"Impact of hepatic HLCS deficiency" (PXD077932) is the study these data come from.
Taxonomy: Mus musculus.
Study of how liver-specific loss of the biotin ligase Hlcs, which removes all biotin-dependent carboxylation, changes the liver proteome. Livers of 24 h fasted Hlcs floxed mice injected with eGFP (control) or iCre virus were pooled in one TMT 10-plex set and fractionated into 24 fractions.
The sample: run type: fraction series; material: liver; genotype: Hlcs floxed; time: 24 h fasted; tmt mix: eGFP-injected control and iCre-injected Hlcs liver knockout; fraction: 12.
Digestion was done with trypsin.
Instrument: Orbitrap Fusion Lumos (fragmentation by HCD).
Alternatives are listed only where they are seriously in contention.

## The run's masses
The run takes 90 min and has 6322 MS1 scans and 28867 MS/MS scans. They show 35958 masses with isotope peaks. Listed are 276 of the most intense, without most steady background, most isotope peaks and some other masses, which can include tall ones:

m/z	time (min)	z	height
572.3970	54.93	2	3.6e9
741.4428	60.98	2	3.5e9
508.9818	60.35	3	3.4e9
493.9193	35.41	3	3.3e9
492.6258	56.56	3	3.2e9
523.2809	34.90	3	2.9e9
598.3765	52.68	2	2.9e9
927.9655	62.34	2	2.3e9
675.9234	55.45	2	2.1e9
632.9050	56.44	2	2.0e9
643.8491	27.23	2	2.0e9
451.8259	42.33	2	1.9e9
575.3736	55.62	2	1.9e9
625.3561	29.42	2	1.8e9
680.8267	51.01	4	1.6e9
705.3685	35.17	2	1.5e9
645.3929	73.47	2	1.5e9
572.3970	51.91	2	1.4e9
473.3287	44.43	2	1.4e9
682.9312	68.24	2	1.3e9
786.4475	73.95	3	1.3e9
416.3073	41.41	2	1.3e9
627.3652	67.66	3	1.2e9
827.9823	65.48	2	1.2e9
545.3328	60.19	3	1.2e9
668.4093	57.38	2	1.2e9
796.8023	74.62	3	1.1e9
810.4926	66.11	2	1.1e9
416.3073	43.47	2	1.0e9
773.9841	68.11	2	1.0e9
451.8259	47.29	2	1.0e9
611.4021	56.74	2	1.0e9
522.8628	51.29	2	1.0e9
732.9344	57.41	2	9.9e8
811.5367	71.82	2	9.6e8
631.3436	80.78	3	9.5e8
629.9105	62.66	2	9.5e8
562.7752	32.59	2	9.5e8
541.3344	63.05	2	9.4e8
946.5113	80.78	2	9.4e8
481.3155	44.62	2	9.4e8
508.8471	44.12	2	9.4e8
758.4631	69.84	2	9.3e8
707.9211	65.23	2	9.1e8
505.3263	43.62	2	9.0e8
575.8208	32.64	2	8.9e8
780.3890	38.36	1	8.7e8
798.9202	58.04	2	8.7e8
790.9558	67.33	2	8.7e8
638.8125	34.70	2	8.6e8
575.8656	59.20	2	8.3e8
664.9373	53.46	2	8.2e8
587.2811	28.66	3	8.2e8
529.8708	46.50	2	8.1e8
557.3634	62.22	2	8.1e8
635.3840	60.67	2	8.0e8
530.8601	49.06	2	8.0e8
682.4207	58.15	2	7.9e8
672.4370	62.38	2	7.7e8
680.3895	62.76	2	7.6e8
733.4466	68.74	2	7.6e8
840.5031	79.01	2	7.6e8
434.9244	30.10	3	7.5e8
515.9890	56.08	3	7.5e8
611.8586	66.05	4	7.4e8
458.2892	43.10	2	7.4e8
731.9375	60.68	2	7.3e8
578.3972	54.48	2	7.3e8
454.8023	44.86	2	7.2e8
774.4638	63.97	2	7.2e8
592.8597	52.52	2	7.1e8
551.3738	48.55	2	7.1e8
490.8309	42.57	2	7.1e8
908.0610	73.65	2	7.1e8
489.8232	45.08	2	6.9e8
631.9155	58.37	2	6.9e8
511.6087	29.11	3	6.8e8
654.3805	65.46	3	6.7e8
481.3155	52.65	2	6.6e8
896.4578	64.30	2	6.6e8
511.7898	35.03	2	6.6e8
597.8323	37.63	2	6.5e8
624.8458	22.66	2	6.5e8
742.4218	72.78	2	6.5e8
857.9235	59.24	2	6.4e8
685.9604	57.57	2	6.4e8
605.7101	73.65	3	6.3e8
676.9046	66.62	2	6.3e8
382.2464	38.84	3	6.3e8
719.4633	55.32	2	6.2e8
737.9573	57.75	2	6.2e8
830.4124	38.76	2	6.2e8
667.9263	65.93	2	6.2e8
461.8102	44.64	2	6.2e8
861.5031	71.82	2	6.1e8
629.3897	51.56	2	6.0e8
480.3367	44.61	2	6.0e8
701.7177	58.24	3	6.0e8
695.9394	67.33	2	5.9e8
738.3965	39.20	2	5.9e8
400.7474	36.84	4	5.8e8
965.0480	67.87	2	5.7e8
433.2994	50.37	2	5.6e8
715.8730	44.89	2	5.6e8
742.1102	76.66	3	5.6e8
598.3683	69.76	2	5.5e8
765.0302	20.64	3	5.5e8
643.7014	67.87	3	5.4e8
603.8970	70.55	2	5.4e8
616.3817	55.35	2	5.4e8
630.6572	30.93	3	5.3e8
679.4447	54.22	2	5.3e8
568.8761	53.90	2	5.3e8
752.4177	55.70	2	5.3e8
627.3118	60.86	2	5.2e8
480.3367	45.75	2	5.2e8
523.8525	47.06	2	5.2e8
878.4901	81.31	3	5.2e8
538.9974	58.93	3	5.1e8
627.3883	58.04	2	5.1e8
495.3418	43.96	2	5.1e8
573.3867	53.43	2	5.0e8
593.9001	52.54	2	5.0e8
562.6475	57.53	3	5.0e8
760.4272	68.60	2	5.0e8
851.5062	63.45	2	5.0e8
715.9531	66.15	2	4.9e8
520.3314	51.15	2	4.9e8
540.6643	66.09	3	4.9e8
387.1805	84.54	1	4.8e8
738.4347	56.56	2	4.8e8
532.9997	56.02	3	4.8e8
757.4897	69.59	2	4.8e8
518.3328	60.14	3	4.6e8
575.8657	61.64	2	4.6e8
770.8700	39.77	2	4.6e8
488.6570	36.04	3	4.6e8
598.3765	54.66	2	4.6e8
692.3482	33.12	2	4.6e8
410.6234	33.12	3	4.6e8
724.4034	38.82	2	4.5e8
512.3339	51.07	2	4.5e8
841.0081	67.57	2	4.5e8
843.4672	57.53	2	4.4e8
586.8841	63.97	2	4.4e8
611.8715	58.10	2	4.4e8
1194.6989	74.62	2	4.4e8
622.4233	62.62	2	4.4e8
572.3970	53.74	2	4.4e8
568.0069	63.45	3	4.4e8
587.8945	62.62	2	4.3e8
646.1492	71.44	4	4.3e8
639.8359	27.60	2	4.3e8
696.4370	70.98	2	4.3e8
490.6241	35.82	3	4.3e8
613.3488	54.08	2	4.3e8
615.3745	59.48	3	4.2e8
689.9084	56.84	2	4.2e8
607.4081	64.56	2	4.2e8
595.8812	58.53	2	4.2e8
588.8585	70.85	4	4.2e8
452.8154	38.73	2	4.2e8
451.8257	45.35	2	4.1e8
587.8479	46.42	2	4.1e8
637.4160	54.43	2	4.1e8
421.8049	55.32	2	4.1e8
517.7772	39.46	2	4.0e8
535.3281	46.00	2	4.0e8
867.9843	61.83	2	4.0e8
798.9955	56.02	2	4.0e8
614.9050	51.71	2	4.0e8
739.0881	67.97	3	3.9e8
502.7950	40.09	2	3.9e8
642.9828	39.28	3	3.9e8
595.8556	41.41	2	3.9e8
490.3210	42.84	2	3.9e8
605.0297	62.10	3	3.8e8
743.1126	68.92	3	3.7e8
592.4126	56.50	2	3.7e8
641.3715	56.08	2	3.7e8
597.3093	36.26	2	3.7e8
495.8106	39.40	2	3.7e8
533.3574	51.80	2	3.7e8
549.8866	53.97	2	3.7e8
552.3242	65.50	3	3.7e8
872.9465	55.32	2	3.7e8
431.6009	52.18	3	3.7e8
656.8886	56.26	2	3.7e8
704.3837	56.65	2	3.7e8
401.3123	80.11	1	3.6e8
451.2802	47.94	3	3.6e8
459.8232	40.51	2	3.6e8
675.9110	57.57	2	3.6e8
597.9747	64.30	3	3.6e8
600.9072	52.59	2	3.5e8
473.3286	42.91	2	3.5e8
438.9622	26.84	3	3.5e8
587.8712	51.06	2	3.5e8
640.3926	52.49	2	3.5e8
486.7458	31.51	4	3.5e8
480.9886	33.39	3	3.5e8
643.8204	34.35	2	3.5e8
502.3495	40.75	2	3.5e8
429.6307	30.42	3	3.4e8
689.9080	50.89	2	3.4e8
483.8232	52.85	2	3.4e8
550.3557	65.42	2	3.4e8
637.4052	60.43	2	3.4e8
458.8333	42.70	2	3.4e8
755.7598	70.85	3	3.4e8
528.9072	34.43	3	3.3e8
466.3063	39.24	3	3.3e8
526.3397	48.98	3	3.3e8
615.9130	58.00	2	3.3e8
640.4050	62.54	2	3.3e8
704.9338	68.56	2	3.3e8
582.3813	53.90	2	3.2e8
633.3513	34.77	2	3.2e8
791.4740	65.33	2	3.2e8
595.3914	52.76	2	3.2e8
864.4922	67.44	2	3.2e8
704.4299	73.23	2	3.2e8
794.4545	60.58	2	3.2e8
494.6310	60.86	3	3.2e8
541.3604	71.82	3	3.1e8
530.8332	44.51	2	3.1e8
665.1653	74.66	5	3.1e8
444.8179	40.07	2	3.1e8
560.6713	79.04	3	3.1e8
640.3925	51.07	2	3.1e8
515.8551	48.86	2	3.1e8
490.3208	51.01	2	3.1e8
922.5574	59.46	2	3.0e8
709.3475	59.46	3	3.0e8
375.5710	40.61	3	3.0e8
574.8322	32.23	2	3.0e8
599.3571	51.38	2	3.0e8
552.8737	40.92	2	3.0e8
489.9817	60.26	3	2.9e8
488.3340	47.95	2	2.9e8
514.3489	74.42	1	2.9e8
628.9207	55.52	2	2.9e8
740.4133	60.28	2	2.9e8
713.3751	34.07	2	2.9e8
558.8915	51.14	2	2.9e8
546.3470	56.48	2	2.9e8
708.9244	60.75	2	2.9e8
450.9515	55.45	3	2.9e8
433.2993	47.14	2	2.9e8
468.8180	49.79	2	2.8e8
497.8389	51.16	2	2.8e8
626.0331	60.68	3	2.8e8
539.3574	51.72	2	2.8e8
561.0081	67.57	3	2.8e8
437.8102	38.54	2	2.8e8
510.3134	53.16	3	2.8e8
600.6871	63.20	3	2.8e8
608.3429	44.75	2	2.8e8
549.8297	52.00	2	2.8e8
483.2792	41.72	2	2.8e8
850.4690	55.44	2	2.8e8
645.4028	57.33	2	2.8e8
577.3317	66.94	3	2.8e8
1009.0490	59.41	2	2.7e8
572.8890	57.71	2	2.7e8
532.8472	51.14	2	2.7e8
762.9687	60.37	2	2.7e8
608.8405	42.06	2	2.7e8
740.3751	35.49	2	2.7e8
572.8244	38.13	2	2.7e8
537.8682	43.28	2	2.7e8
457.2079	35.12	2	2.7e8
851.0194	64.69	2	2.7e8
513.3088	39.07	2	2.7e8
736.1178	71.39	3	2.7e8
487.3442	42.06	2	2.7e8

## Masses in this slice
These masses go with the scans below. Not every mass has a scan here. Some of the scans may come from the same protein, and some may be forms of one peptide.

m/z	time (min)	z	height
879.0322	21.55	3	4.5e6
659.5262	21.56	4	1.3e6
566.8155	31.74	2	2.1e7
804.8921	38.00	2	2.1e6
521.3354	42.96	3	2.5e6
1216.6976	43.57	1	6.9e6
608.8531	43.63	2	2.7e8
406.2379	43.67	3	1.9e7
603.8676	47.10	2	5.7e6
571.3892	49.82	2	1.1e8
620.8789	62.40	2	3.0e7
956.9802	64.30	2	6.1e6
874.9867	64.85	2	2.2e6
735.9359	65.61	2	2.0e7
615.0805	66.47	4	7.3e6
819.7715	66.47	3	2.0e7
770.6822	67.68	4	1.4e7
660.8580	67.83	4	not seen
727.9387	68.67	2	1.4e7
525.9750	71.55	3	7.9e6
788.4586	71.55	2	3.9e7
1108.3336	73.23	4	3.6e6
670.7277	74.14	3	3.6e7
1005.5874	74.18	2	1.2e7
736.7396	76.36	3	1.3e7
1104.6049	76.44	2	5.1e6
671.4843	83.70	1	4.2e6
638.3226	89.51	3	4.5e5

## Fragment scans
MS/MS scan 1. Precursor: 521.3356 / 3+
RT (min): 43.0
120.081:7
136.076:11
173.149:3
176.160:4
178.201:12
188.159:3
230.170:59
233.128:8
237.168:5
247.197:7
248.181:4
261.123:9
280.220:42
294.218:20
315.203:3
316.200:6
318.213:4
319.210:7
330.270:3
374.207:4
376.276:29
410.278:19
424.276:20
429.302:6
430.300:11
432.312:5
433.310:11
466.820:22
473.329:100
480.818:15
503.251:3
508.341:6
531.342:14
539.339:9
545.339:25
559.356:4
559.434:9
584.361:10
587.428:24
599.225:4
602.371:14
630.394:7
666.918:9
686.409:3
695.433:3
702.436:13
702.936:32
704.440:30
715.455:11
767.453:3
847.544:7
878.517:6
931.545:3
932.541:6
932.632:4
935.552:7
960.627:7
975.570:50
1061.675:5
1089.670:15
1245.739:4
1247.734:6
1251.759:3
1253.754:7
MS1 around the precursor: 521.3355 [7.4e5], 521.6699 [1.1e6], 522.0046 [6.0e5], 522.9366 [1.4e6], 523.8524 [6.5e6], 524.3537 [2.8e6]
Rank 1: (+229.16)-K(+229.16)PYLEPK(+229.16) (99%)
Fragment annotation: 473.33 is y2, 230.17 is intact tag, 975.57 is y6, 376.28 is y1, 545.34 is b5^2, 587.43 is b1, 424.28 is b3^2, 294.22 is b1^2, 1089.67 is b5, 480.82 is b4^2, 602.37 is y3, 715.46 is y4, 136.08 is imm. Y, 584.36 is y3-H2O, 261.12 is int. PY, 559.43 is a1, 233.13 is int. PY-CO, 847.54 is b3, 960.63 is b4, 878.52 is y5, 237.17 is y2^2, 1061.68 is a5, 374.21 is int. PYL, 932.63 is a4, 503.25 is int. PYLE

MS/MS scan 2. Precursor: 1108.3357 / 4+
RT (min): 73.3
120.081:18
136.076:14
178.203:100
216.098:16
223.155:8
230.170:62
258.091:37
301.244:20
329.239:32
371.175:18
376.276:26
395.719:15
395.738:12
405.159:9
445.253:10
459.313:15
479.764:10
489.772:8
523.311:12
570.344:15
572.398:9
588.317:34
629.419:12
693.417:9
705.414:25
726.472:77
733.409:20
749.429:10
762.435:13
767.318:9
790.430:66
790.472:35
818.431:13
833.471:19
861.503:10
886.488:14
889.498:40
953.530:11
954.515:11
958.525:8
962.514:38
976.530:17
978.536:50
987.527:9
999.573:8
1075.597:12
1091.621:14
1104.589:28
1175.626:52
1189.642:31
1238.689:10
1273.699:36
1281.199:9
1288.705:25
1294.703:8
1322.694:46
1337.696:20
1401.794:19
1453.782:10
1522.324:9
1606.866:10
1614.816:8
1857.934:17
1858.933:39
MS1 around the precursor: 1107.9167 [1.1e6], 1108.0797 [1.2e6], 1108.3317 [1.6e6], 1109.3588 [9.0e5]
Rank 1: (+229.16)-VPGSYGVSQAFPC(+57.02)ILGLDLAPHHIYGLPASEYPGLM(+15.99)K(+229.16) picked at isotope +1 (90%)
Fragment annotation: 726.47 is y5-CH4SO, 790.43 is b6, 230.17 is intact tag, 1175.63 is b10, 1322.69 is b11, 889.50 is b7, 1273.70 is y10-CH4SO, 790.47 is y5, 329.24 is b1, 1104.59 is b9, 376.28 is y1, 705.41 is a5, 301.24 is a1, 733.41 is b5, 1337.70 is y10, 371.18 is int. PC(+57.02)I, 120.08 is imm. F, 976.53 is b8, 570.34 is b4, 459.31 is y2-CH4SO, 136.08 is imm. Y, 762.44 is a6, 395.74 is y5^2, 629.42 is y4-CH4SO, 523.31 is y2, 953.53 is y6, 861.50 is a7, 1606.87 is y13-CH4SO, 405.16 is int. FPC(+57.02), 693.42 is y4, 572.40 is y3-CH4SO, 1294.70 is a11, 958.53 is b8-H2O

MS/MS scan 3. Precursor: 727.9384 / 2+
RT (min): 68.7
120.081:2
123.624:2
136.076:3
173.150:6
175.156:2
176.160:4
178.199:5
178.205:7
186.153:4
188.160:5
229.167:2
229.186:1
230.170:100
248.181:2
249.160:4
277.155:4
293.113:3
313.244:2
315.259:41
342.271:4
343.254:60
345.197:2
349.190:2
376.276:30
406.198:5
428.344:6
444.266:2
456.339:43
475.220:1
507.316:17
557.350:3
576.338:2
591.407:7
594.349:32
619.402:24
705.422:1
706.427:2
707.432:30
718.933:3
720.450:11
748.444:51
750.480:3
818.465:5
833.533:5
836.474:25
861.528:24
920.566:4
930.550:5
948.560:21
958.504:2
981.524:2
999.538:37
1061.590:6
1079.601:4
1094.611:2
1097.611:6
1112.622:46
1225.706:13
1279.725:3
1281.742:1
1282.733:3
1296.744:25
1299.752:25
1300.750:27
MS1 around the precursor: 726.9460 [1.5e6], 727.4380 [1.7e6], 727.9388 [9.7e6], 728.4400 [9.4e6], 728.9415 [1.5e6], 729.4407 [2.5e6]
Rank 1: (+229.16)-ILYELSMK(+229.16) (99%)
Fragment annotation: 230.17 is intact tag, 343.25 is b1, 748.44 is b4, 1112.62 is y7, 456.34 is b2, 315.26 is a1, 999.54 is y6, 594.35 is y3, 376.28 is y1, 707.43 is y4, 836.47 is y5, 619.40 is b3, 861.53 is b5, 948.56 is b6, 507.32 is y2, 720.45 is a4, 591.41 is a3, 428.34 is a2, 1061.59 is b7-H2O, 833.53 is a5, 930.55 is b6-H2O, 406.20 is int. LYE, 818.47 is y5-H2O, 1079.60 is b7, 249.16 is int. LY-CO, 277.16 is int. LY, 920.57 is a6, 136.08 is imm. Y, 293.11 is int. YE, 718.93 is precursor-H2O^2, 1094.61 is y7-H2O, 576.34 is y3-H2O, 981.52 is y6-H2O

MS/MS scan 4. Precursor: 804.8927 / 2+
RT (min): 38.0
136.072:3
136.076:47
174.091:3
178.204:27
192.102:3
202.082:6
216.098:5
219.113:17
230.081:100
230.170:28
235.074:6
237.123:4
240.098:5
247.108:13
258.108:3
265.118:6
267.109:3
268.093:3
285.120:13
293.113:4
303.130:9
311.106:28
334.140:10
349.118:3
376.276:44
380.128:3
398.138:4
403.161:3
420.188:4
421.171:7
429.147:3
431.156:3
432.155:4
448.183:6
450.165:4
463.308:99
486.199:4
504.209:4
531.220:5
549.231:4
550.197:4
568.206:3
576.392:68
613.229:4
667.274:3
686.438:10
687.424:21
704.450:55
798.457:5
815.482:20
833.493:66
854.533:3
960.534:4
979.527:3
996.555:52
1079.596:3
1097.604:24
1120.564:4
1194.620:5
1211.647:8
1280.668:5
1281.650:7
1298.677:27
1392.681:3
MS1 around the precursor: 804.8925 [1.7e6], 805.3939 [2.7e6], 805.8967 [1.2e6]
Rank 1: YM(+15.99)SNTYEQLSK(+229.16) (99%)
Fragment annotation: 463.31 is y2, 576.39 is y3, 833.49 is y5, 704.45 is y4, 996.56 is y6, 136.08 is imm. Y, 376.28 is y1, 230.17 is intact tag, 311.11 is b2, 1298.68 is y9, 1097.60 is y7, 687.42 is y4-NH3, 815.48 is y5-H2O, 247.11 is b2-CH4SO, 285.12 is int. SNT-H2O, 686.44 is y4-H2O, 334.14 is b3-CH4SO, 303.13 is int. SNT, 1211.65 is y8, 421.17 is int. YEQ, 1281.65 is y9-NH3, 235.07 is int. M(+15.99)S, 265.12 is int. TY, 202.08 is int. SN, 448.18 is b4-CH4SO, 1280.67 is y9-H2O, 240.10 is int. EQ-H2O, 216.10 is int. NT, 1194.62 is y8-NH3, 450.17 is int. M(+15.99)SNT, 293.11 is int. YE, 237.12 is int. TY-CO, 398.14 is b3, 613.23 is b5, 549.23 is b5-CH4SO, 380.13 is b3-H2O, 979.53 is y6-NH3, 403.16 is int. YEQ-H2O, 1079.60 is y7-H2O, 349.12 is int. M(+15.99)SN, 258.11 is int. EQ

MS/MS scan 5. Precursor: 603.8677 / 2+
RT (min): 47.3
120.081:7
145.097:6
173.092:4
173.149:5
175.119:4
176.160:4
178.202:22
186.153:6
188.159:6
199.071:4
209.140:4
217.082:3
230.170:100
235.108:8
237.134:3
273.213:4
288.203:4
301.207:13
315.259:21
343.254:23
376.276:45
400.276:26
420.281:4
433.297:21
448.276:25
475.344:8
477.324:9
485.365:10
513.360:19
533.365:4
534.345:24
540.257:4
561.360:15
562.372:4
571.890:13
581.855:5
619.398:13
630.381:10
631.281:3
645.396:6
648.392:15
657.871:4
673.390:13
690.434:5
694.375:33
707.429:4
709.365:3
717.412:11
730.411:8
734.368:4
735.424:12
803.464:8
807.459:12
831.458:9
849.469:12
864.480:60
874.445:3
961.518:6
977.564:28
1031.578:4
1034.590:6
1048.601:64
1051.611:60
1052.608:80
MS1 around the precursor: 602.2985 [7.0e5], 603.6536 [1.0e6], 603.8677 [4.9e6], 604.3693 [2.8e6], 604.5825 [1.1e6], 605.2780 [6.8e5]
Rank 1: (+229.16)-LGLC(+57.02)GTK(+229.16) (99%)
Fragment annotation: 230.17 is intact tag, 864.48 is y6, 376.28 is y1, 694.38 is y4, 400.28 is b2, 534.35 is y3, 343.25 is b1, 315.26 is a1, 513.36 is b3, 673.39 is b4, 807.46 is y5, 485.37 is a3, 477.32 is y2, 831.46 is b6, 803.46 is a6, 730.41 is b5, 645.40 is a4

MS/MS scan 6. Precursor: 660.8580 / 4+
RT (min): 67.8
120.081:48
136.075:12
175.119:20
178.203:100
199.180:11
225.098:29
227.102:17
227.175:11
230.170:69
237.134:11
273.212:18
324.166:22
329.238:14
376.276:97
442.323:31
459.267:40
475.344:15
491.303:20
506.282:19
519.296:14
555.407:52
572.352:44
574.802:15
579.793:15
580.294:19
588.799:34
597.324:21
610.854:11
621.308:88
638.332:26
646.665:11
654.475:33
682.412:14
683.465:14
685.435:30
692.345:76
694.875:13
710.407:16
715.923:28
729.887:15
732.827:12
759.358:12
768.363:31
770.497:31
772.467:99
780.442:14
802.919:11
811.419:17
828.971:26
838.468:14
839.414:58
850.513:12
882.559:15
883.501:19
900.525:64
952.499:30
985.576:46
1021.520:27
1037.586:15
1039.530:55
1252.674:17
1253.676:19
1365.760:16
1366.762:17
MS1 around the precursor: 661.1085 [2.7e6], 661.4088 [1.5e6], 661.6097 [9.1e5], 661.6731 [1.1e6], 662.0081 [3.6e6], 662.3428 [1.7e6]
Rank 1: (+229.16)-FEN(+0.98)AFLSHVISQHQSLLGNIR (99%)
Fragment annotation: 772.47 is y7, 621.31 is b3, 692.35 is b4, 230.17 is intact tag, 900.53 is y8, 839.41 is b5, 1039.53 is b7, 120.08 is imm. F, 572.35 is y5, 459.27 is y4, 588.80 is b8^2, 685.44 is y6, 952.50 is b6, 225.10 is int. SH, 1021.52 is b7-H2O, 638.33 is b9^2, 324.17 is int. SHV, 175.12 is y1, 580.29 is b8-H2O^2 M+1, 506.28 is b2, 883.50 is y8-NH3, 1253.68 is y11 M+1, 1252.67 is y11, 811.42 is a5, 1366.76 is y12 M+1, 1365.76 is y12, 1037.59 is y9, 579.79 is b8-H2O^2, 519.30 is y9^2, 694.88 is b10^2, 227.18 is int. LL, 199.18 is int. LL-CO, 237.13 is int. HV

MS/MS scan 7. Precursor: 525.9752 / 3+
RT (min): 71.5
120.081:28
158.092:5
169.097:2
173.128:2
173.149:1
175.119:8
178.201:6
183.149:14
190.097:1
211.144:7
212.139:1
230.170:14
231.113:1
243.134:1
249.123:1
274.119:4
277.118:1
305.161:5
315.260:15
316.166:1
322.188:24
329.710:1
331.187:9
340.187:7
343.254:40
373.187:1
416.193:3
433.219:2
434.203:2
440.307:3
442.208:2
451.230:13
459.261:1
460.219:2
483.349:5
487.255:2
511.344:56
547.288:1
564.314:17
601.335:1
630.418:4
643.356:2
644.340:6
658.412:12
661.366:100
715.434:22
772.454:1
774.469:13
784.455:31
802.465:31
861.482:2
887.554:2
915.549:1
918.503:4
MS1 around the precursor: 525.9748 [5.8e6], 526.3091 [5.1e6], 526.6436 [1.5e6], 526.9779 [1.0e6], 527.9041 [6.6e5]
Rank 1: (+229.16)-IPAFGSIPIEFR (99%)
Fragment annotation: 661.37 is y5, 511.34 is b3, 343.25 is b1, 784.46 is b6-H2O, 802.47 is b6, 120.08 is imm. F, 322.19 is y2, 715.43 is b5, 564.31 is y4, 315.26 is a1, 230.17 is intact tag, 183.15 is int. IP-CO, 774.47 is a6, 451.23 is y3, 658.41 is b4, 331.19 is y5^2, 175.12 is y1, 340.19 is int. PIE, 211.14 is int. IP, 644.34 is y5-NH3, 483.35 is a3, 305.16 is y2-NH3, 158.09 is y1-NH3, 918.50 is y8, 630.42 is a4, 440.31 is b2, 861.48 is y7, 460.22 is int. PAFGS, 643.36 is y5-H2O, 887.55 is a7, 434.20 is y3-NH3, 487.26 is int. PIEF, 169.10 is int. PA, 433.22 is y3-H2O, 249.12 is int. EF-CO, 373.19 is int. PAFG, 915.55 is b7, 547.29 is y4-NH3, 243.13 is int. IE, 277.12 is int. EF, 316.17 is int. PAF

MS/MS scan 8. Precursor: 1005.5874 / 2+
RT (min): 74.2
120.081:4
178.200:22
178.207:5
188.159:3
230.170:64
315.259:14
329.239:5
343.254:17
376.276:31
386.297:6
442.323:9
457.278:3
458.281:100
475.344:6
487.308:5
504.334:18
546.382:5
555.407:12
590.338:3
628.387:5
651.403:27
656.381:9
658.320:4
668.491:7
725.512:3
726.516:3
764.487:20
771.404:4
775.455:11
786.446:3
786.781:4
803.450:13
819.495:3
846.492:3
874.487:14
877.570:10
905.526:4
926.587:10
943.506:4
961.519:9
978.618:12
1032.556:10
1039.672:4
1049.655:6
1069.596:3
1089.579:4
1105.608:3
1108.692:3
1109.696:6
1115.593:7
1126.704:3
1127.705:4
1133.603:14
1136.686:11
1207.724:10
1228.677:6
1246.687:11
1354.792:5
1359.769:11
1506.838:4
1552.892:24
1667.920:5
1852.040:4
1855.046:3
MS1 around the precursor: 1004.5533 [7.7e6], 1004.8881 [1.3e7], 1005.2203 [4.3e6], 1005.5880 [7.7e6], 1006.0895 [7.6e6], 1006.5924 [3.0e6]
Rank 1: (+229.16)-LDPTFASATLLFQK(+229.16) (99%)
Fragment annotation: 458.28 is b2, 230.17 is intact tag, 376.28 is y1, 651.40 is y3, 1552.89 is y12, 764.49 is y4, 504.33 is y2, 343.25 is b1, 1133.60 is b9, 315.26 is a1, 874.49 is b6, 803.45 is b5, 978.62 is y6, 1246.69 is b10, 1359.77 is b11, 1136.69 is y8, 775.46 is a5, 1032.56 is b8, 877.57 is y5, 1207.72 is y9, 961.52 is b7, 656.38 is b4, 1115.59 is b9-H2O, 1049.66 is y7, 1228.68 is b10-H2O, 1354.79 is y10, 487.31 is y2-NH3, 1667.92 is y13, 628.39 is a4, 943.51 is b7-H2O, 1506.84 is b12, 120.08 is imm. F, 846.49 is a6, 1105.61 is a9
Probably mixed in: (+229.16)-VLILGSGGLSIGQAGEFDYSGSQAVK(+229.16) (3+), giving 442.32 is b2, 475.34 is y2, 546.38 is y3, 555.41 is b3, 668.49 is b4, 725.51 is b5, 905.53 is y7, 926.59 is b8, 1039.67 is b9, 1126.70 is b10

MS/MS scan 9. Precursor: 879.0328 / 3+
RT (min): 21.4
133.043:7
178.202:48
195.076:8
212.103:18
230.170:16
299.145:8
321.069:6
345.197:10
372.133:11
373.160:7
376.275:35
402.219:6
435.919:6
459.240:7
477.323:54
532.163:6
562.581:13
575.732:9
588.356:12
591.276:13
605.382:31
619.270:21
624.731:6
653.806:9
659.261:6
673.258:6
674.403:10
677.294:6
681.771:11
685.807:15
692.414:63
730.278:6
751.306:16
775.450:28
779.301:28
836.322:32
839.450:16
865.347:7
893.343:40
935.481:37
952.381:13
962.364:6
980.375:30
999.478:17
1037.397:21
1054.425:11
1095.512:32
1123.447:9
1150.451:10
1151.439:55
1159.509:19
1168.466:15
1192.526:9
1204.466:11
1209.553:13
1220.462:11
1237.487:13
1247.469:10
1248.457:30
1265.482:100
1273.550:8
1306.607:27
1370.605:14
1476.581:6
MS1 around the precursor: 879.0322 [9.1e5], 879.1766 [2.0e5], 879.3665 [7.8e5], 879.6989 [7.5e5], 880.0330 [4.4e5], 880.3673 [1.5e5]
Rank 1: (+229.16)-DGGC(+57.02)C(+57.02)GGSGNNPNC(+57.02)C(+57.02)M(+15.99)SQTK(+229.16) (99%)
Fragment annotation: 1265.48 is b11, 692.41 is y4, 1151.44 is b10, 477.32 is y2, 893.34 is b7, 935.48 is y6-CH4SO, 376.28 is y1, 1095.51 is y7-CH4SO, 836.32 is b6, 605.38 is y3, 1248.46 is b11-NH3, 980.38 is b8, 779.30 is b5, 775.45 is y5-CH4SO, 1306.61 is y9-CH4SO, 1037.40 is b9, 619.27 is b4, 1159.51 is y7, 212.10 is int. NP, 999.48 is y6, 839.45 is y5, 230.17 is intact tag, 751.31 is a5, 685.81 is y9^2, 1370.61 is y9, 952.38 is a8, 1209.55 is y8-CH4SO, 1237.49 is a11, 591.28 is a4, 588.36 is y3-NH3, 372.13 is int. PNC(+57.02), 1247.47 is b11-H2O, 345.20 is b1, 674.40 is y4-H2O, 653.81 is y9-CH4SO^2, 1123.45 is a10, 1273.55 is y8, 865.35 is a7, 459.24 is b3, 133.04 is imm. C(cam), 1476.58 is b13, 677.29 is y9-NH3^2, 321.07 is int. C(+57.02)C(+57.02), 402.22 is b2, 532.16 is int. PNC(+57.02)C(+57.02), 962.36 is b8-H2O

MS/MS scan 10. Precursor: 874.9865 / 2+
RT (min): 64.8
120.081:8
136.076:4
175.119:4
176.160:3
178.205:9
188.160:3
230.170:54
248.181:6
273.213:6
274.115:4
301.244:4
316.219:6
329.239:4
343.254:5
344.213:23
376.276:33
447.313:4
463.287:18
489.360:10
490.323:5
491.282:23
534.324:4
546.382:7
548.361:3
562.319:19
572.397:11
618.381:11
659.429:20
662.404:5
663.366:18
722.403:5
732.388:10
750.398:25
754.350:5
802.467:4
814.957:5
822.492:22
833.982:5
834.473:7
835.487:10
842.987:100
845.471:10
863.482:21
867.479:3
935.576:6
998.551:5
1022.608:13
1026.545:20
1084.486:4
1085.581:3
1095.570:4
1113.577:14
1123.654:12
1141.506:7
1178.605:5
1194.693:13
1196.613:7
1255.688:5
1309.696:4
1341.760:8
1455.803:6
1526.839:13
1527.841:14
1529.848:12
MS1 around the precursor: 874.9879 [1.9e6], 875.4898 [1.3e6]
Rank 1: (+229.16)-NFATSLYSM(+15.99)IK(+229.16) (99%)
Fragment annotation: 842.99 is precursor-CH4SO^2, 230.17 is intact tag, 376.28 is y1, 750.40 is b5, 344.21 is b1, 491.28 is b2, 822.49 is y5-CH4SO, 863.48 is b6, 1026.55 is b7, 659.43 is y4-CH4SO, 562.32 is b3, 663.37 is b4, 463.29 is a2, 1113.58 is b8, 1194.69 is y9-CH4SO, 1022.61 is y7-CH4SO, 1123.65 is y8-CH4SO, 572.40 is y3-CH4SO, 618.38 is y3-H2O, 732.39 is b5-H2O, 835.49 is a6, 489.36 is y2, 845.47 is b6-H2O, 120.08 is imm. F, 1341.76 is y10-CH4SO, 1196.61 is b9-CH4SO, 935.58 is y6-CH4SO, 316.22 is a1, 998.55 is a7, 722.40 is a5, 136.08 is imm. Y, 1309.70 is b10-CH4SO, 534.32 is a3, 1095.57 is b8-H2O, 1085.58 is a8

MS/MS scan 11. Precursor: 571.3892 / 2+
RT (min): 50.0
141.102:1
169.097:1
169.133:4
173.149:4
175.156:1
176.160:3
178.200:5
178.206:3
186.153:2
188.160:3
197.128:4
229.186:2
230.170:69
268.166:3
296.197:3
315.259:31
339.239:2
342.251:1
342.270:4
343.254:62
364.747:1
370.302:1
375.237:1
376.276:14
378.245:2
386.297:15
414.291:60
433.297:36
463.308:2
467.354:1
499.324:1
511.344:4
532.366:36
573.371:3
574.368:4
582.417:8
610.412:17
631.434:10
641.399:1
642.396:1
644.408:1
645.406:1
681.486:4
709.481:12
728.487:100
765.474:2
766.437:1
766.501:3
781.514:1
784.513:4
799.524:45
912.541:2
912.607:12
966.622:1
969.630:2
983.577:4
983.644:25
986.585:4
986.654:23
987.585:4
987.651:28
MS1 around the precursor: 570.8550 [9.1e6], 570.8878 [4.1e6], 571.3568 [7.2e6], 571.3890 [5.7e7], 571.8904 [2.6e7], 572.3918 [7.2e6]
Rank 1: (+229.16)-LAPVVGK(+229.16) (99%)
Fragment annotation: 728.49 is y5, 230.17 is intact tag, 343.25 is b1, 414.29 is b2, 799.52 is y6, 433.30 is y2, 532.37 is y3, 315.26 is a1, 610.41 is b4, 386.30 is a2, 376.28 is y1, 709.48 is b5, 631.43 is y4, 582.42 is a4, 681.49 is a5, 511.34 is b3, 197.13 is int. PV, 169.13 is int. PV-CO, 268.17 is int. APV, 766.50 is b6, 296.20 is int. PVV, 169.10 is int. AP, 364.75 is y5^2, 141.10 is int. AP-CO

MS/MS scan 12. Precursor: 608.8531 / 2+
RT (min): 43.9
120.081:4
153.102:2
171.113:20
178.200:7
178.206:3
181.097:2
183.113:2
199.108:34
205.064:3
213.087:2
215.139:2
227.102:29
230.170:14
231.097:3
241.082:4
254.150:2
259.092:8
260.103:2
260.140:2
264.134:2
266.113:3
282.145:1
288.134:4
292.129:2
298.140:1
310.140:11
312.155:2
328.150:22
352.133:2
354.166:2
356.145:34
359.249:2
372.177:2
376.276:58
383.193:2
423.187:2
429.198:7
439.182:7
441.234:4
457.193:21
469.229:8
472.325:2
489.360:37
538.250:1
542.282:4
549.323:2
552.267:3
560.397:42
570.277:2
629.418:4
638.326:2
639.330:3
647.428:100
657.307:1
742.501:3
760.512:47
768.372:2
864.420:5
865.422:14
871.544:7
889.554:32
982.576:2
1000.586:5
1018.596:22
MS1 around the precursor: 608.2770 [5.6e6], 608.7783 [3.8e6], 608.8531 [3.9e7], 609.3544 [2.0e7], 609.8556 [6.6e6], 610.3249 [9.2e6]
Rank 1: TPEELSAIK(+229.16) (99%)
Fragment annotation: 647.43 is y4, 376.28 is y1, 760.51 is y5, 560.40 is y3, 489.36 is y2, 199.11 is b2, 356.15 is int. PEE, 889.55 is y6, 227.10 is int. PE, 1018.60 is y7, 328.15 is b3, 457.19 is b4, 171.11 is a2, 230.17 is intact tag, 310.14 is b3-H2O, 469.23 is int. PEEL, 259.09 is int. EE, 429.20 is a4, 439.18 is b4-H2O, 871.54 is y6-H2O, 1000.59 is y7-H2O, 629.42 is y4-H2O, 542.28 is a5, 241.08 is int. EE-H2O, 231.10 is int. EE-CO, 552.27 is b5-H2O, 742.50 is y5-H2O, 354.17 is int. EEL-H2O, 372.18 is int. EEL, 181.10 is b2-H2O, 549.32 is y8-H2O^2, 570.28 is b5, 359.25 is y1-NH3, 657.31 is b6

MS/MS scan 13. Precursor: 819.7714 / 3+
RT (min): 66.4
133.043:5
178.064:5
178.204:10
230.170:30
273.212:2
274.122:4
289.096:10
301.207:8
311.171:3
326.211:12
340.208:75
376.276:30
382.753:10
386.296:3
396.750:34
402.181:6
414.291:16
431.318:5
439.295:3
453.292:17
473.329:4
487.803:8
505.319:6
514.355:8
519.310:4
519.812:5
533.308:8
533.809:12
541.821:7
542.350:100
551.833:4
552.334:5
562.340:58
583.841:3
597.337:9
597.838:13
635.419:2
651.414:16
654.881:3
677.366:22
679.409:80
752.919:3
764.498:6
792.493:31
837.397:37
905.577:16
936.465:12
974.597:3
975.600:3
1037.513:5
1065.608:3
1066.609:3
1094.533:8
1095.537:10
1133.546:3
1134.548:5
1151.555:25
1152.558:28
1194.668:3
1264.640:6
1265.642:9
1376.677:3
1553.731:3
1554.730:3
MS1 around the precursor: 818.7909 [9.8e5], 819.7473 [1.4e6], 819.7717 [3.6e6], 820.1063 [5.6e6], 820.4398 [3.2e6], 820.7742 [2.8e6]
Rank 1: (+229.16)-ALQHIIC(+57.02)QLGGTVC(+57.02)DGEK(+229.16) (99%)
Fragment annotation: 542.35 is b3, 679.41 is b4, 340.21 is b4^2, 562.34 is y3, 837.40 is y5, 396.75 is b5^2, 792.49 is b5, 230.17 is intact tag, 376.28 is y1, 1152.56 is y9 M+1, 1151.56 is y9, 677.37 is y4, 453.29 is b6^2, 651.41 is a4, 414.29 is b2, 905.58 is b6, 597.84 is b8^2 M+1, 936.47 is y6, 289.10 is int. C(+57.02)Q, 1095.54 is y8 M+1, 1265.64 is y10 M+1, 597.34 is b8^2, 301.21 is b1, 533.31 is b7^2, 514.36 is a3, 1094.53 is y8, 402.18 is int. IC(+57.02)Q, 505.32 is y2, 1264.64 is y10, 764.50 is a5, 133.04 is imm. C(cam), 1134.55 is y9-H2O M+1, 1037.51 is y7, 274.12 is int. IC(+57.02), 1133.55 is y9-H2O, 1066.61 is b7 M+1, 1065.61 is b7, 386.30 is a2, 273.21 is a1

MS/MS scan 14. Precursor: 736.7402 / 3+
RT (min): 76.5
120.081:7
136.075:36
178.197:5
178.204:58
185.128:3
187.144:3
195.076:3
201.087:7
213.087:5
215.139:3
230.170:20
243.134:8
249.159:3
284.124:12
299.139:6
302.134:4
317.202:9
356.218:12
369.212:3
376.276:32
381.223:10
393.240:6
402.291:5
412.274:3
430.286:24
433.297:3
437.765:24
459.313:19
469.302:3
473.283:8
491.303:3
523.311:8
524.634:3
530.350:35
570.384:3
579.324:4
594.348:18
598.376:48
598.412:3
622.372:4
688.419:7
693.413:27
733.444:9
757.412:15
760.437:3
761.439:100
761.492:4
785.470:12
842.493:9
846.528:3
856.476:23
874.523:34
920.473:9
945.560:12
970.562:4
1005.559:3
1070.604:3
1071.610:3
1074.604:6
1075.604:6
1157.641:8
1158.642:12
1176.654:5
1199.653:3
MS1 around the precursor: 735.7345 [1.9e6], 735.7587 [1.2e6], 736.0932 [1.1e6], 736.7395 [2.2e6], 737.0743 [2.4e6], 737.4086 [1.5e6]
Rank 1: (+229.16)-SIPAYLAETLYYAM(+15.99)K(+229.16) (99%)
Fragment annotation: 761.44 is b5, 598.38 is b4, 136.08 is imm. Y, 530.35 is y3-CH4SO, 874.52 is b6, 376.28 is y1, 693.41 is y4-CH4SO, 430.29 is b2, 856.48 is y5-CH4SO, 230.17 is intact tag, 459.31 is y2-CH4SO, 594.35 is y3, 757.41 is y4, 945.56 is b7, 284.12 is int. AET-H2O, 920.47 is y5, 733.44 is a5, 317.20 is b1, 1157.64 is b9-H2O, 523.31 is y2, 201.09 is int. AE, 1075.60 is b8 M+1, 1074.60 is b8, 402.29 is a2, 302.13 is int. AET, 846.53 is a6, 187.14 is int. TL-CO, 1071.61 is y7-CH4SO M+1, 412.27 is b2-H2O, 1199.65 is y8-CH4SO, 1070.60 is y7-CH4SO, 215.14 is int. TL, 570.38 is a4, 185.13 is int. LA

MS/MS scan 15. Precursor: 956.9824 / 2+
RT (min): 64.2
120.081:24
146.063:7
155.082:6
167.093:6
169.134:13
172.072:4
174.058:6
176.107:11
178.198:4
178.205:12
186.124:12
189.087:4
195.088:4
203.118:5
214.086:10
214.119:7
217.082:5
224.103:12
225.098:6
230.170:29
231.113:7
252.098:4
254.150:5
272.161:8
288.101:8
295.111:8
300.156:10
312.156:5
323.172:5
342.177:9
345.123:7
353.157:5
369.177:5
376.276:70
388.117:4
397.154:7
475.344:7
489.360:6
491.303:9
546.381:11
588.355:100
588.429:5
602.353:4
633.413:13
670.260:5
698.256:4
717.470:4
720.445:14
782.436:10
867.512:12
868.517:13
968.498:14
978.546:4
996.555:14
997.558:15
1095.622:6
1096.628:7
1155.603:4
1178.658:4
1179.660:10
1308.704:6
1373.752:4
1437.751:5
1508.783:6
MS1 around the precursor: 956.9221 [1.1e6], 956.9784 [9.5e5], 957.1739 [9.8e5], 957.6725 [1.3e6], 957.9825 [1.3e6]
Rank 1: NVQAEEM(+15.99)VEFSSGLK(+229.16) (99%)
Fragment annotation: 376.28 is y1, 230.17 is intact tag, 120.08 is imm. F, 997.56 is y7 M+1, 720.45 is y5, 996.56 is y7, 868.52 is y6 M+1, 633.41 is y4, 867.51 is y6, 186.12 is a2, 546.38 is y3, 342.18 is b3, 1096.63 is y8 M+1, 214.12 is b2, 489.36 is y2, 1095.62 is y8, 978.55 is y7-H2O, 1178.66 is y9-CH4SO

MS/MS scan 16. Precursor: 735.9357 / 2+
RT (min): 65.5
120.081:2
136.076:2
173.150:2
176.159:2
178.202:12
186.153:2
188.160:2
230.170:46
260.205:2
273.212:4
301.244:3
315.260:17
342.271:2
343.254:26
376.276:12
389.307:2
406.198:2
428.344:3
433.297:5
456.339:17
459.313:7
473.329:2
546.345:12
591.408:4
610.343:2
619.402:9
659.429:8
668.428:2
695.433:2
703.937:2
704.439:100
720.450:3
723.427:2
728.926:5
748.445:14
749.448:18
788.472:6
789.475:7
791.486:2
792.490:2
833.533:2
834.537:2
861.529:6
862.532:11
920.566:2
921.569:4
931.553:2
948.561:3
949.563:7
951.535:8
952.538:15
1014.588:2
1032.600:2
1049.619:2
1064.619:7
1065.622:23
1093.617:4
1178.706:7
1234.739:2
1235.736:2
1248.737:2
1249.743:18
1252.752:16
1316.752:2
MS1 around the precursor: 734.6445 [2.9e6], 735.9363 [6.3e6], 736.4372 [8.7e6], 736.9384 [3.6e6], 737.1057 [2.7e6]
Against scan 3, the neutral mass is about 15.99 Da heavier. Shared peaks include that scan's b1, b2, b3, b4, b5, b6 and y1. Moved by the same mass: that scan's y3 to 610.34, y4 to 723.43.
Rank 1: (+229.16)-ILYELSM(+15.99)K(+229.16) (99%)
Fragment annotation: 230.17 is intact tag, 343.25 is b1, 315.26 is a1, 456.34 is b2, 748.45 is b4, 546.35 is y3-CH4SO, 376.28 is y1, 619.40 is b3, 659.43 is y4-CH4SO, 951.54 is y6-CH4SO, 459.31 is y2-CH4SO, 1064.62 is y7-CH4SO, 788.47 is y5-CH4SO, 861.53 is b5, 591.41 is a3, 720.45 is a4, 948.56 is b6, 428.34 is a2, 703.94 is precursor-CH4SO^2, 406.20 is int. LYE, 920.57 is a6, 833.53 is a5, 723.43 is y4, 610.34 is y3, 136.08 is imm. Y

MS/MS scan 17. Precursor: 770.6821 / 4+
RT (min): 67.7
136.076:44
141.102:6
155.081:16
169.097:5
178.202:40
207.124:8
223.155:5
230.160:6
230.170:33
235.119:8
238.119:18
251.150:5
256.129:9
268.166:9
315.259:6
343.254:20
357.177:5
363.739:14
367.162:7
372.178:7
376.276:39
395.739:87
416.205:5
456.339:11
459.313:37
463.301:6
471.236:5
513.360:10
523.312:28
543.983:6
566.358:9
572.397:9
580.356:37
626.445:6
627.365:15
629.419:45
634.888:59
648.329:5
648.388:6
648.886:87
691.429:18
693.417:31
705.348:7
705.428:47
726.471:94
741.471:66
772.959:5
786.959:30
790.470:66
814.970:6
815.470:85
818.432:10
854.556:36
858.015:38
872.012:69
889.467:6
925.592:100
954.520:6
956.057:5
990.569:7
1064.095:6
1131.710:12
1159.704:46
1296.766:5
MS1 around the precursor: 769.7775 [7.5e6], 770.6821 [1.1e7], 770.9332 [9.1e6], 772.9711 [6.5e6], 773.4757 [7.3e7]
Rank 1: (+229.16)-ILGLDLAPHHIYGLPASEYPGLM(+15.99)K(+229.16) (99%)
Fragment annotation: 925.59 is b7, 726.47 is y5-CH4SO, 648.89 is b10^2, 395.74 is y5^2, 815.47 is b13^2, 872.01 is b14^2, 790.47 is y5, 741.47 is b5, 705.43 is b11^2, 1159.70 is b9, 629.42 is y4-CH4SO, 136.08 is imm. Y, 376.28 is y1, 459.31 is y2-CH4SO, 580.36 is b9^2, 854.56 is b6, 230.17 is intact tag, 693.42 is y4, 786.96 is b12^2, 523.31 is y2, 343.25 is b1, 238.12 is int. PAS-H2O, 155.08 is int. PG, 363.74 is y5-CH4SO^2, 1131.71 is a9, 456.34 is b2, 513.36 is b3, 268.17 is int. GLP, 572.40 is y3-CH4SO, 256.13 is int. PAS, 235.12 is int. PH, 207.12 is int. PH-CO, 990.57 is b17-H2O^2, 705.35 is int. PHHIYG, 372.18 is int. PHH, 141.10 is int. AP-CO, 626.45 is b4, 543.98 is b13^3, 1064.10 is b18^2, 315.26 is a1, 169.10 is int. AP, 648.33 is int. PHHIY, 1296.77 is b10, 956.06 is b16^2, 223.16 is int. HI-CO, 251.15 is int. HI, 471.24 is int. HIYG

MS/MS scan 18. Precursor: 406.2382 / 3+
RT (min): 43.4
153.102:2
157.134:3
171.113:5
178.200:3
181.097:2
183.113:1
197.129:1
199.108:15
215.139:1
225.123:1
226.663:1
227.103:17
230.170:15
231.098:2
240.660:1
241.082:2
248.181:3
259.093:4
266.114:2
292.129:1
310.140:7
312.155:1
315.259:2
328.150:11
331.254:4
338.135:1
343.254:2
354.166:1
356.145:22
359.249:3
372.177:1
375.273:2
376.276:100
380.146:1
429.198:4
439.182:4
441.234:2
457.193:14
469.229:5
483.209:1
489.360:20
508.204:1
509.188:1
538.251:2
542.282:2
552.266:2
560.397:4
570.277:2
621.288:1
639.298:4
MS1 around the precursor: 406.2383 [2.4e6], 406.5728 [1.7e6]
The same neutral mass as scan 12, in a different charge state and at about the same time. Shared peaks include that scan's b2, b3, b4, b5, y1, y2 and y3.
Rank 1: TPEELSAIK(+229.16) (99%)
Fragment annotation: 376.28 is y1, 356.15 is int. PEE, 489.36 is y2, 227.10 is int. PE, 230.17 is intact tag, 199.11 is b2, 457.19 is b4, 328.15 is b3, 310.14 is b3-H2O, 171.11 is a2, 469.23 is int. PEEL, 560.40 is y3, 439.18 is b4-H2O, 429.20 is a4, 639.30 is b6-H2O, 259.09 is int. EE, 359.25 is y1-NH3, 570.28 is b5, 542.28 is a5, 241.08 is int. EE-H2O, 181.10 is b2-H2O, 552.27 is b5-H2O, 231.10 is int. EE-CO, 354.17 is int. EEL-H2O, 338.14 is int. PEE-H2O, 372.18 is int. EEL

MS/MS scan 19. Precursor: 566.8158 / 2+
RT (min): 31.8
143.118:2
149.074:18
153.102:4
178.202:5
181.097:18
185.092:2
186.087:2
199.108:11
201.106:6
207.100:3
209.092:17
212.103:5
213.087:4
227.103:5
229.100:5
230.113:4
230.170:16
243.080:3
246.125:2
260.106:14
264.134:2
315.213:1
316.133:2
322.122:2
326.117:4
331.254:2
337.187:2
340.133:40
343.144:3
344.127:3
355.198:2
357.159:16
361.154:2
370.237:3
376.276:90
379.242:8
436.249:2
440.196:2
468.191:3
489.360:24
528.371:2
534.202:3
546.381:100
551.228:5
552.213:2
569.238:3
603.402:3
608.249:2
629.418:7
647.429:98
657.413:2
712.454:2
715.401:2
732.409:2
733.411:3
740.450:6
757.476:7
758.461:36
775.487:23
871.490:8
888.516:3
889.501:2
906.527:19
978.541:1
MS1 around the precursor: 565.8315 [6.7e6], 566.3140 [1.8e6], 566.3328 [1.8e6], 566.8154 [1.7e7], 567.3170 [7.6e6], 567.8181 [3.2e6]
Rank 1: EPMQTGIK(+229.16) (90%) or EPMQTGLK(+229.16) (10%)
Leucine and isoleucine cannot be told apart here.
Fragment annotation (best match): 546.38 is y3, 647.43 is y4, 376.28 is y1, 340.13 is b3-H2O, 758.46 is y5-NH3, 489.36 is y2, 775.49 is y5, 906.53 is y6, 209.09 is b2-H2O, 357.16 is int. PMQ, 230.17 is intact tag, 260.11 is int. MQ, 199.11 is a2, 379.24 is y5-H2O^2, 629.42 is y4-H2O, 757.48 is y5-H2O, 201.11 is int. PM-CO, 212.10 is int. QT-H2O, 227.10 is b2, 229.10 is int. PM, 230.11 is int. QT, 468.19 is b4-H2O, 888.52 is y6-H2O, 569.24 is b5-H2O, 343.14 is int. MQT-H2O, 361.15 is int. MQT, 528.37 is y3-H2O, 889.50 is y6-NH3, 315.21 is y4-H2O^2

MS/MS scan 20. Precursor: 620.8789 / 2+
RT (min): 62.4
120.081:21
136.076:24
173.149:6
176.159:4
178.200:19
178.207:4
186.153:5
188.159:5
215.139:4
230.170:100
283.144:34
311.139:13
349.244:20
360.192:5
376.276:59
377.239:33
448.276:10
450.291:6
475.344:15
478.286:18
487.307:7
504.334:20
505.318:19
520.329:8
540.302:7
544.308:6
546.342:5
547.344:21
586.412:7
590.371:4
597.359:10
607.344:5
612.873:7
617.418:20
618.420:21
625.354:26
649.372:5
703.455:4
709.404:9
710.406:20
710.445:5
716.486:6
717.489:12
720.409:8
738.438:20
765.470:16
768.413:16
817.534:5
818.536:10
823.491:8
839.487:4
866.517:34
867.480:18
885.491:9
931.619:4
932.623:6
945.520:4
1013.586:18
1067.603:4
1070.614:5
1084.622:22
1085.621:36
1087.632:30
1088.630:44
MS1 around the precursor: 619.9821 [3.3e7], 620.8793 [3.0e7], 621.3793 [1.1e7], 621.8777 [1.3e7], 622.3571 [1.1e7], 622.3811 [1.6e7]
Rank 1: FYLTVLQK(+229.16) (99%)
Fragment annotation: 230.17 is intact tag, 376.28 is y1, 283.14 is a2, 136.08 is imm. Y, 547.34 is y7^2, 120.08 is imm. F, 617.42 is y3, 504.33 is y2, 311.14 is b2, 487.31 is y2-NH3, 716.49 is y4, 817.53 is y5

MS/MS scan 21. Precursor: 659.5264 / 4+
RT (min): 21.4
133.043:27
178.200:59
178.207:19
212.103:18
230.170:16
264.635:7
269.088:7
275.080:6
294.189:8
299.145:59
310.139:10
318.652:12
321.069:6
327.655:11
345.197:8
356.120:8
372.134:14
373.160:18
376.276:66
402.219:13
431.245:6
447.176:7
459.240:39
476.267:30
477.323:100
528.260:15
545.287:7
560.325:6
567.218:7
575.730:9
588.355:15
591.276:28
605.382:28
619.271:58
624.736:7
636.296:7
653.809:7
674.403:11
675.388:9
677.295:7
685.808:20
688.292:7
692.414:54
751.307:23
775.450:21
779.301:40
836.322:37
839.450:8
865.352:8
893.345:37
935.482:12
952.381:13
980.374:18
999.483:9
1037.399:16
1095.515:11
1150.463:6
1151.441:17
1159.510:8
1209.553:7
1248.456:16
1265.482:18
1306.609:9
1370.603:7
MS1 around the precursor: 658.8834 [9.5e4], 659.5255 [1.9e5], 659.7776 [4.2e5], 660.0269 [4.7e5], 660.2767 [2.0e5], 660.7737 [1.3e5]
The same neutral mass as scan 9, at another charge and at about the same time. Recurring here: that scan's y2, y3, y4, y5, y6, y7, y9 and y9^2.
Rank 1: (+229.16)-DGGC(+57.02)C(+57.02)GGSGNNPNC(+57.02)C(+57.02)M(+15.99)SQTK(+229.16) (99%)
Fragment annotation: 477.32 is y2, 376.28 is y1, 619.27 is b4, 692.41 is y4, 779.30 is b5, 459.24 is b3, 893.35 is b7, 836.32 is b6, 591.28 is a4, 605.38 is y3, 133.04 is imm. C(cam), 751.31 is a5, 775.45 is y5-CH4SO, 685.81 is y9^2, 1265.48 is b11, 980.37 is b8, 212.10 is int. NP, 1151.44 is b10, 230.17 is intact tag, 1037.40 is b9, 1248.46 is b11-NH3, 588.36 is y3-NH3, 372.13 is int. PNC(+57.02), 402.22 is b2, 952.38 is a8, 935.48 is y6-CH4SO, 674.40 is y4-H2O, 1095.52 is y7-CH4SO, 675.39 is y4-NH3, 1306.61 is y9-CH4SO, 999.48 is y6, 345.20 is b1, 865.35 is a7, 1159.51 is y7, 839.45 is y5, 294.19 is y3-H2O^2, 677.30 is y9-NH3^2, 1209.55 is y8-CH4SO, 1370.60 is y9, 653.81 is y9-CH4SO^2, 321.07 is int. C(+57.02)C(+57.02), 431.25 is a3, 275.08 is int. NC(+57.02)

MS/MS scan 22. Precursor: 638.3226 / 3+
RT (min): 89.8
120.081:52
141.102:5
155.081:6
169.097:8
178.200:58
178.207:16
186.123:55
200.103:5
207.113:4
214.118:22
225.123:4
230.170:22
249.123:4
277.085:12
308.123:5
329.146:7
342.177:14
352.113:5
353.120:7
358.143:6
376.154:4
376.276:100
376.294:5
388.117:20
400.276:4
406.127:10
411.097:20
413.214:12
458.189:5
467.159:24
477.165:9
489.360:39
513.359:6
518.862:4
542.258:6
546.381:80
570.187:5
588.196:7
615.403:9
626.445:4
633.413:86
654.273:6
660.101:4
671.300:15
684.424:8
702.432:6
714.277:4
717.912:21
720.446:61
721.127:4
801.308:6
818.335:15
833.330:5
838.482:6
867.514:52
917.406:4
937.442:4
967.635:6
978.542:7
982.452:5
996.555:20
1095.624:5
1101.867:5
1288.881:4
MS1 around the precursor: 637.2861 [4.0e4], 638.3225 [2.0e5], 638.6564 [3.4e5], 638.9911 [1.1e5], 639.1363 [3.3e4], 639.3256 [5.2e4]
Same neutral mass as scan 15, in a different charge state, but 26 min later. The peaks in common include that scan's y1, y2, y3, y4, y5, y6, y7 and y8.
Rank 1: NVQAEEM(+15.99)VEFSSGLK(+229.16) (99%)
Fragment annotation: 376.28 is y1, 633.41 is y4, 546.38 is y3, 720.45 is y5, 186.12 is a2, 120.08 is imm. F, 867.51 is y6, 489.36 is y2, 230.17 is intact tag, 214.12 is b2, 996.56 is y7, 388.12 is int. EEM(+15.99)-H2O, 818.34 is b7, 671.30 is b6, 342.18 is b3, 277.09 is int. EM(+15.99), 413.21 is b4, 406.13 is int. EEM(+15.99), 615.40 is y4-H2O, 477.17 is int. AEEM(+15.99), 978.54 is y7-H2O, 329.15 is int. QAE, 702.43 is y5-H2O, 654.27 is b6-NH3, 542.26 is b5, 358.14 is int. EM(+15.99)V-H2O, 801.31 is b7-NH3, 1095.62 is y8, 458.19 is int. QAEE, 200.10 is int. QA, 982.45 is b9-CH4SO, 917.41 is b8, 376.15 is int. EM(+15.99)V

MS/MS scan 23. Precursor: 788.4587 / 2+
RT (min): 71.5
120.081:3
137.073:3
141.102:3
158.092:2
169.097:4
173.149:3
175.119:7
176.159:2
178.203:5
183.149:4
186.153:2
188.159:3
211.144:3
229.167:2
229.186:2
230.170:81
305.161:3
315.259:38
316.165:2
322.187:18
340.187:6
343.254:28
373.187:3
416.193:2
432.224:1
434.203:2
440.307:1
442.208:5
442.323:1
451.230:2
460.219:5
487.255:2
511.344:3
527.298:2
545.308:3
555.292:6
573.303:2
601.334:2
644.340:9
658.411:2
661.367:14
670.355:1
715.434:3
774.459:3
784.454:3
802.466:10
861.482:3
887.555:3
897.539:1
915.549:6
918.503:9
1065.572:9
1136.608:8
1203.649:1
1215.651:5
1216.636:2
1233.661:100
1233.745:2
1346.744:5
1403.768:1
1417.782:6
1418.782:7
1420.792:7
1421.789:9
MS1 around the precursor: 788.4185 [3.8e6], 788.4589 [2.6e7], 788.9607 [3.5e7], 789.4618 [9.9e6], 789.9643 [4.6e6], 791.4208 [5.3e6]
The same neutral mass as scan 7, at another charge and at about the same time. The peaks in common include that scan's b6, b7, y1, y2, y3, y5, y7 and y8.
Rank 1: (+229.16)-IPAFGSIPIEFR (99%)
Fragment annotation: 1233.66 is y11, 230.17 is intact tag, 315.26 is a1, 343.25 is b1, 322.19 is y2, 661.37 is y5, 802.47 is b6, 1065.57 is y9, 644.34 is y5-NH3, 918.50 is y8, 1136.61 is y10, 175.12 is y1, 340.19 is int. PIE, 915.55 is b7, 460.22 is int. PAFGS, 1215.65 is y11-H2O, 183.15 is int. IP-CO, 169.10 is int. PA, 211.14 is int. IP, 373.19 is int. PAFG, 511.34 is b3, 887.56 is a7, 861.48 is y7, 784.45 is b6-H2O, 141.10 is int. PA-CO, 305.16 is y2-NH3, 715.43 is b5, 120.08 is imm. F, 158.09 is y1-NH3, 1216.64 is y11-NH3, 316.17 is int. PAF, 573.30 is int. PAFGSI, 658.41 is b4, 487.26 is int. PIEF, 434.20 is y3-NH3, 451.23 is y3, 897.54 is b7-H2O, 440.31 is b2

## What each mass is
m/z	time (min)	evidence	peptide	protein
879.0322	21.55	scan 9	(+229.16)-DGGC(+57.02)C(+57.02)GGSGNNPNC(+57.02)C(+57.02)M(+15.99)SQTK(+229.16)	Xdh
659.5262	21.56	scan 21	(+229.16)-DGGC(+57.02)C(+57.02)GGSGNNPNC(+57.02)C(+57.02)M(+15.99)SQTK(+229.16)	Xdh
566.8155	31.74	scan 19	EPMQTGIK(+229.16)	Atp5f1a
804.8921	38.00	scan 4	YM(+15.99)SNTYEQLSK(+229.16)	Usp4
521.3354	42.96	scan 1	(+229.16)-K(+229.16)PYLEPK(+229.16)	Usp4
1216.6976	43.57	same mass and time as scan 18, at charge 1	TPEELSAIK(+229.16)	Anxa5
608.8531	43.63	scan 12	TPEELSAIK(+229.16)	Anxa5
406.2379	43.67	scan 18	TPEELSAIK(+229.16)	Anxa5
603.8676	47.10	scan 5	(+229.16)-LGLC(+57.02)GTK(+229.16)	Xdh
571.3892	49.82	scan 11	(+229.16)-LAPVVGK(+229.16)	Pipox
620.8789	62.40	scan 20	FYLTVLQK(+229.16)	Xdh
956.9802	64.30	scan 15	NVQAEEM(+15.99)VEFSSGLK(+229.16)	Atp5f1a
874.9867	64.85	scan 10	(+229.16)-NFATSLYSM(+15.99)IK(+229.16)	Anxa5
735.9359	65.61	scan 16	(+229.16)-ILYELSM(+15.99)K(+229.16)	Pipox
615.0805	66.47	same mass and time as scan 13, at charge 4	(+229.16)-ALQHIIC(+57.02)QLGGTVC(+57.02)DGEK(+229.16)	Pipox
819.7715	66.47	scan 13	(+229.16)-ALQHIIC(+57.02)QLGGTVC(+57.02)DGEK(+229.16)	Pipox
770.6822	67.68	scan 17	(+229.16)-ILGLDLAPHHIYGLPASEYPGLM(+15.99)K(+229.16)	Pipox
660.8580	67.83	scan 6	(+229.16)-FEN(+0.98)AFLSHVISQHQSLLGNIR	Atp5f1a
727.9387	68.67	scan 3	(+229.16)-ILYELSMK(+229.16)	Pipox
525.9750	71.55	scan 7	(+229.16)-IPAFGSIPIEFR	Xdh
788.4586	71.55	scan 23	(+229.16)-IPAFGSIPIEFR	Xdh
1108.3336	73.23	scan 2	(+229.16)-VPGSYGVSQAFPC(+57.02)ILGLDLAPHHIYGLPASEYPGLM(+15.99)K(+229.16) picked at isotope +1	Pipox
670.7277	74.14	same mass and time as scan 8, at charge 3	(+229.16)-LDPTFASATLLFQK(+229.16)	Xdh
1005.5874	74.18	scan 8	(+229.16)-LDPTFASATLLFQK(+229.16)	Xdh
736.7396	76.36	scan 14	(+229.16)-SIPAYLAETLYYAM(+15.99)K(+229.16)	Anxa5
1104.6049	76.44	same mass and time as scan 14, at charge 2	(+229.16)-SIPAYLAETLYYAM(+15.99)K(+229.16)	Anxa5
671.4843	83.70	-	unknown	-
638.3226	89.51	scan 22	NVQAEEM(+15.99)VEFSSGLK(+229.16)	Atp5f1a

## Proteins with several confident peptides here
- Scans 1 and 4: 2 peptides of Ubiquitin carboxyl-terminal hydrolase 4 (Usp4, P35123). These scans cover residues 187-197 and 415-421 of its 962 residues.
- Scans 2, 3, 11, 13, 16 and 17: 5 peptides of Peroxisomal sarcosine oxidase (Pipox, Q9D826). These scans cover residues 157-174, 233-269 and 353-367 of its 390 residues.
- Scans 5, 7, 8, 9, 20, 21 and 23: 5 peptides of Xanthine dehydrogenase/oxidase (Xdh, Q00519). These scans cover residues 37-43, 168-187, 521-528, 541-554 and 1232-1243 of its 1335 residues.
- Scans 6, 15, 19 and 22: 3 peptides of ATP synthase F(1) complex subunit alpha, mitochondrial (Atp5f1a, Q03265). These scans cover residues 89-103, 187-194 and 507-527 of its 553 residues.
- Scans 10, 12, 14 and 18: 3 peptides of Annexin A5 (Anxa5, P48036). These scans cover residues 116-124, 244-258 and 289-299 of its 319 residues.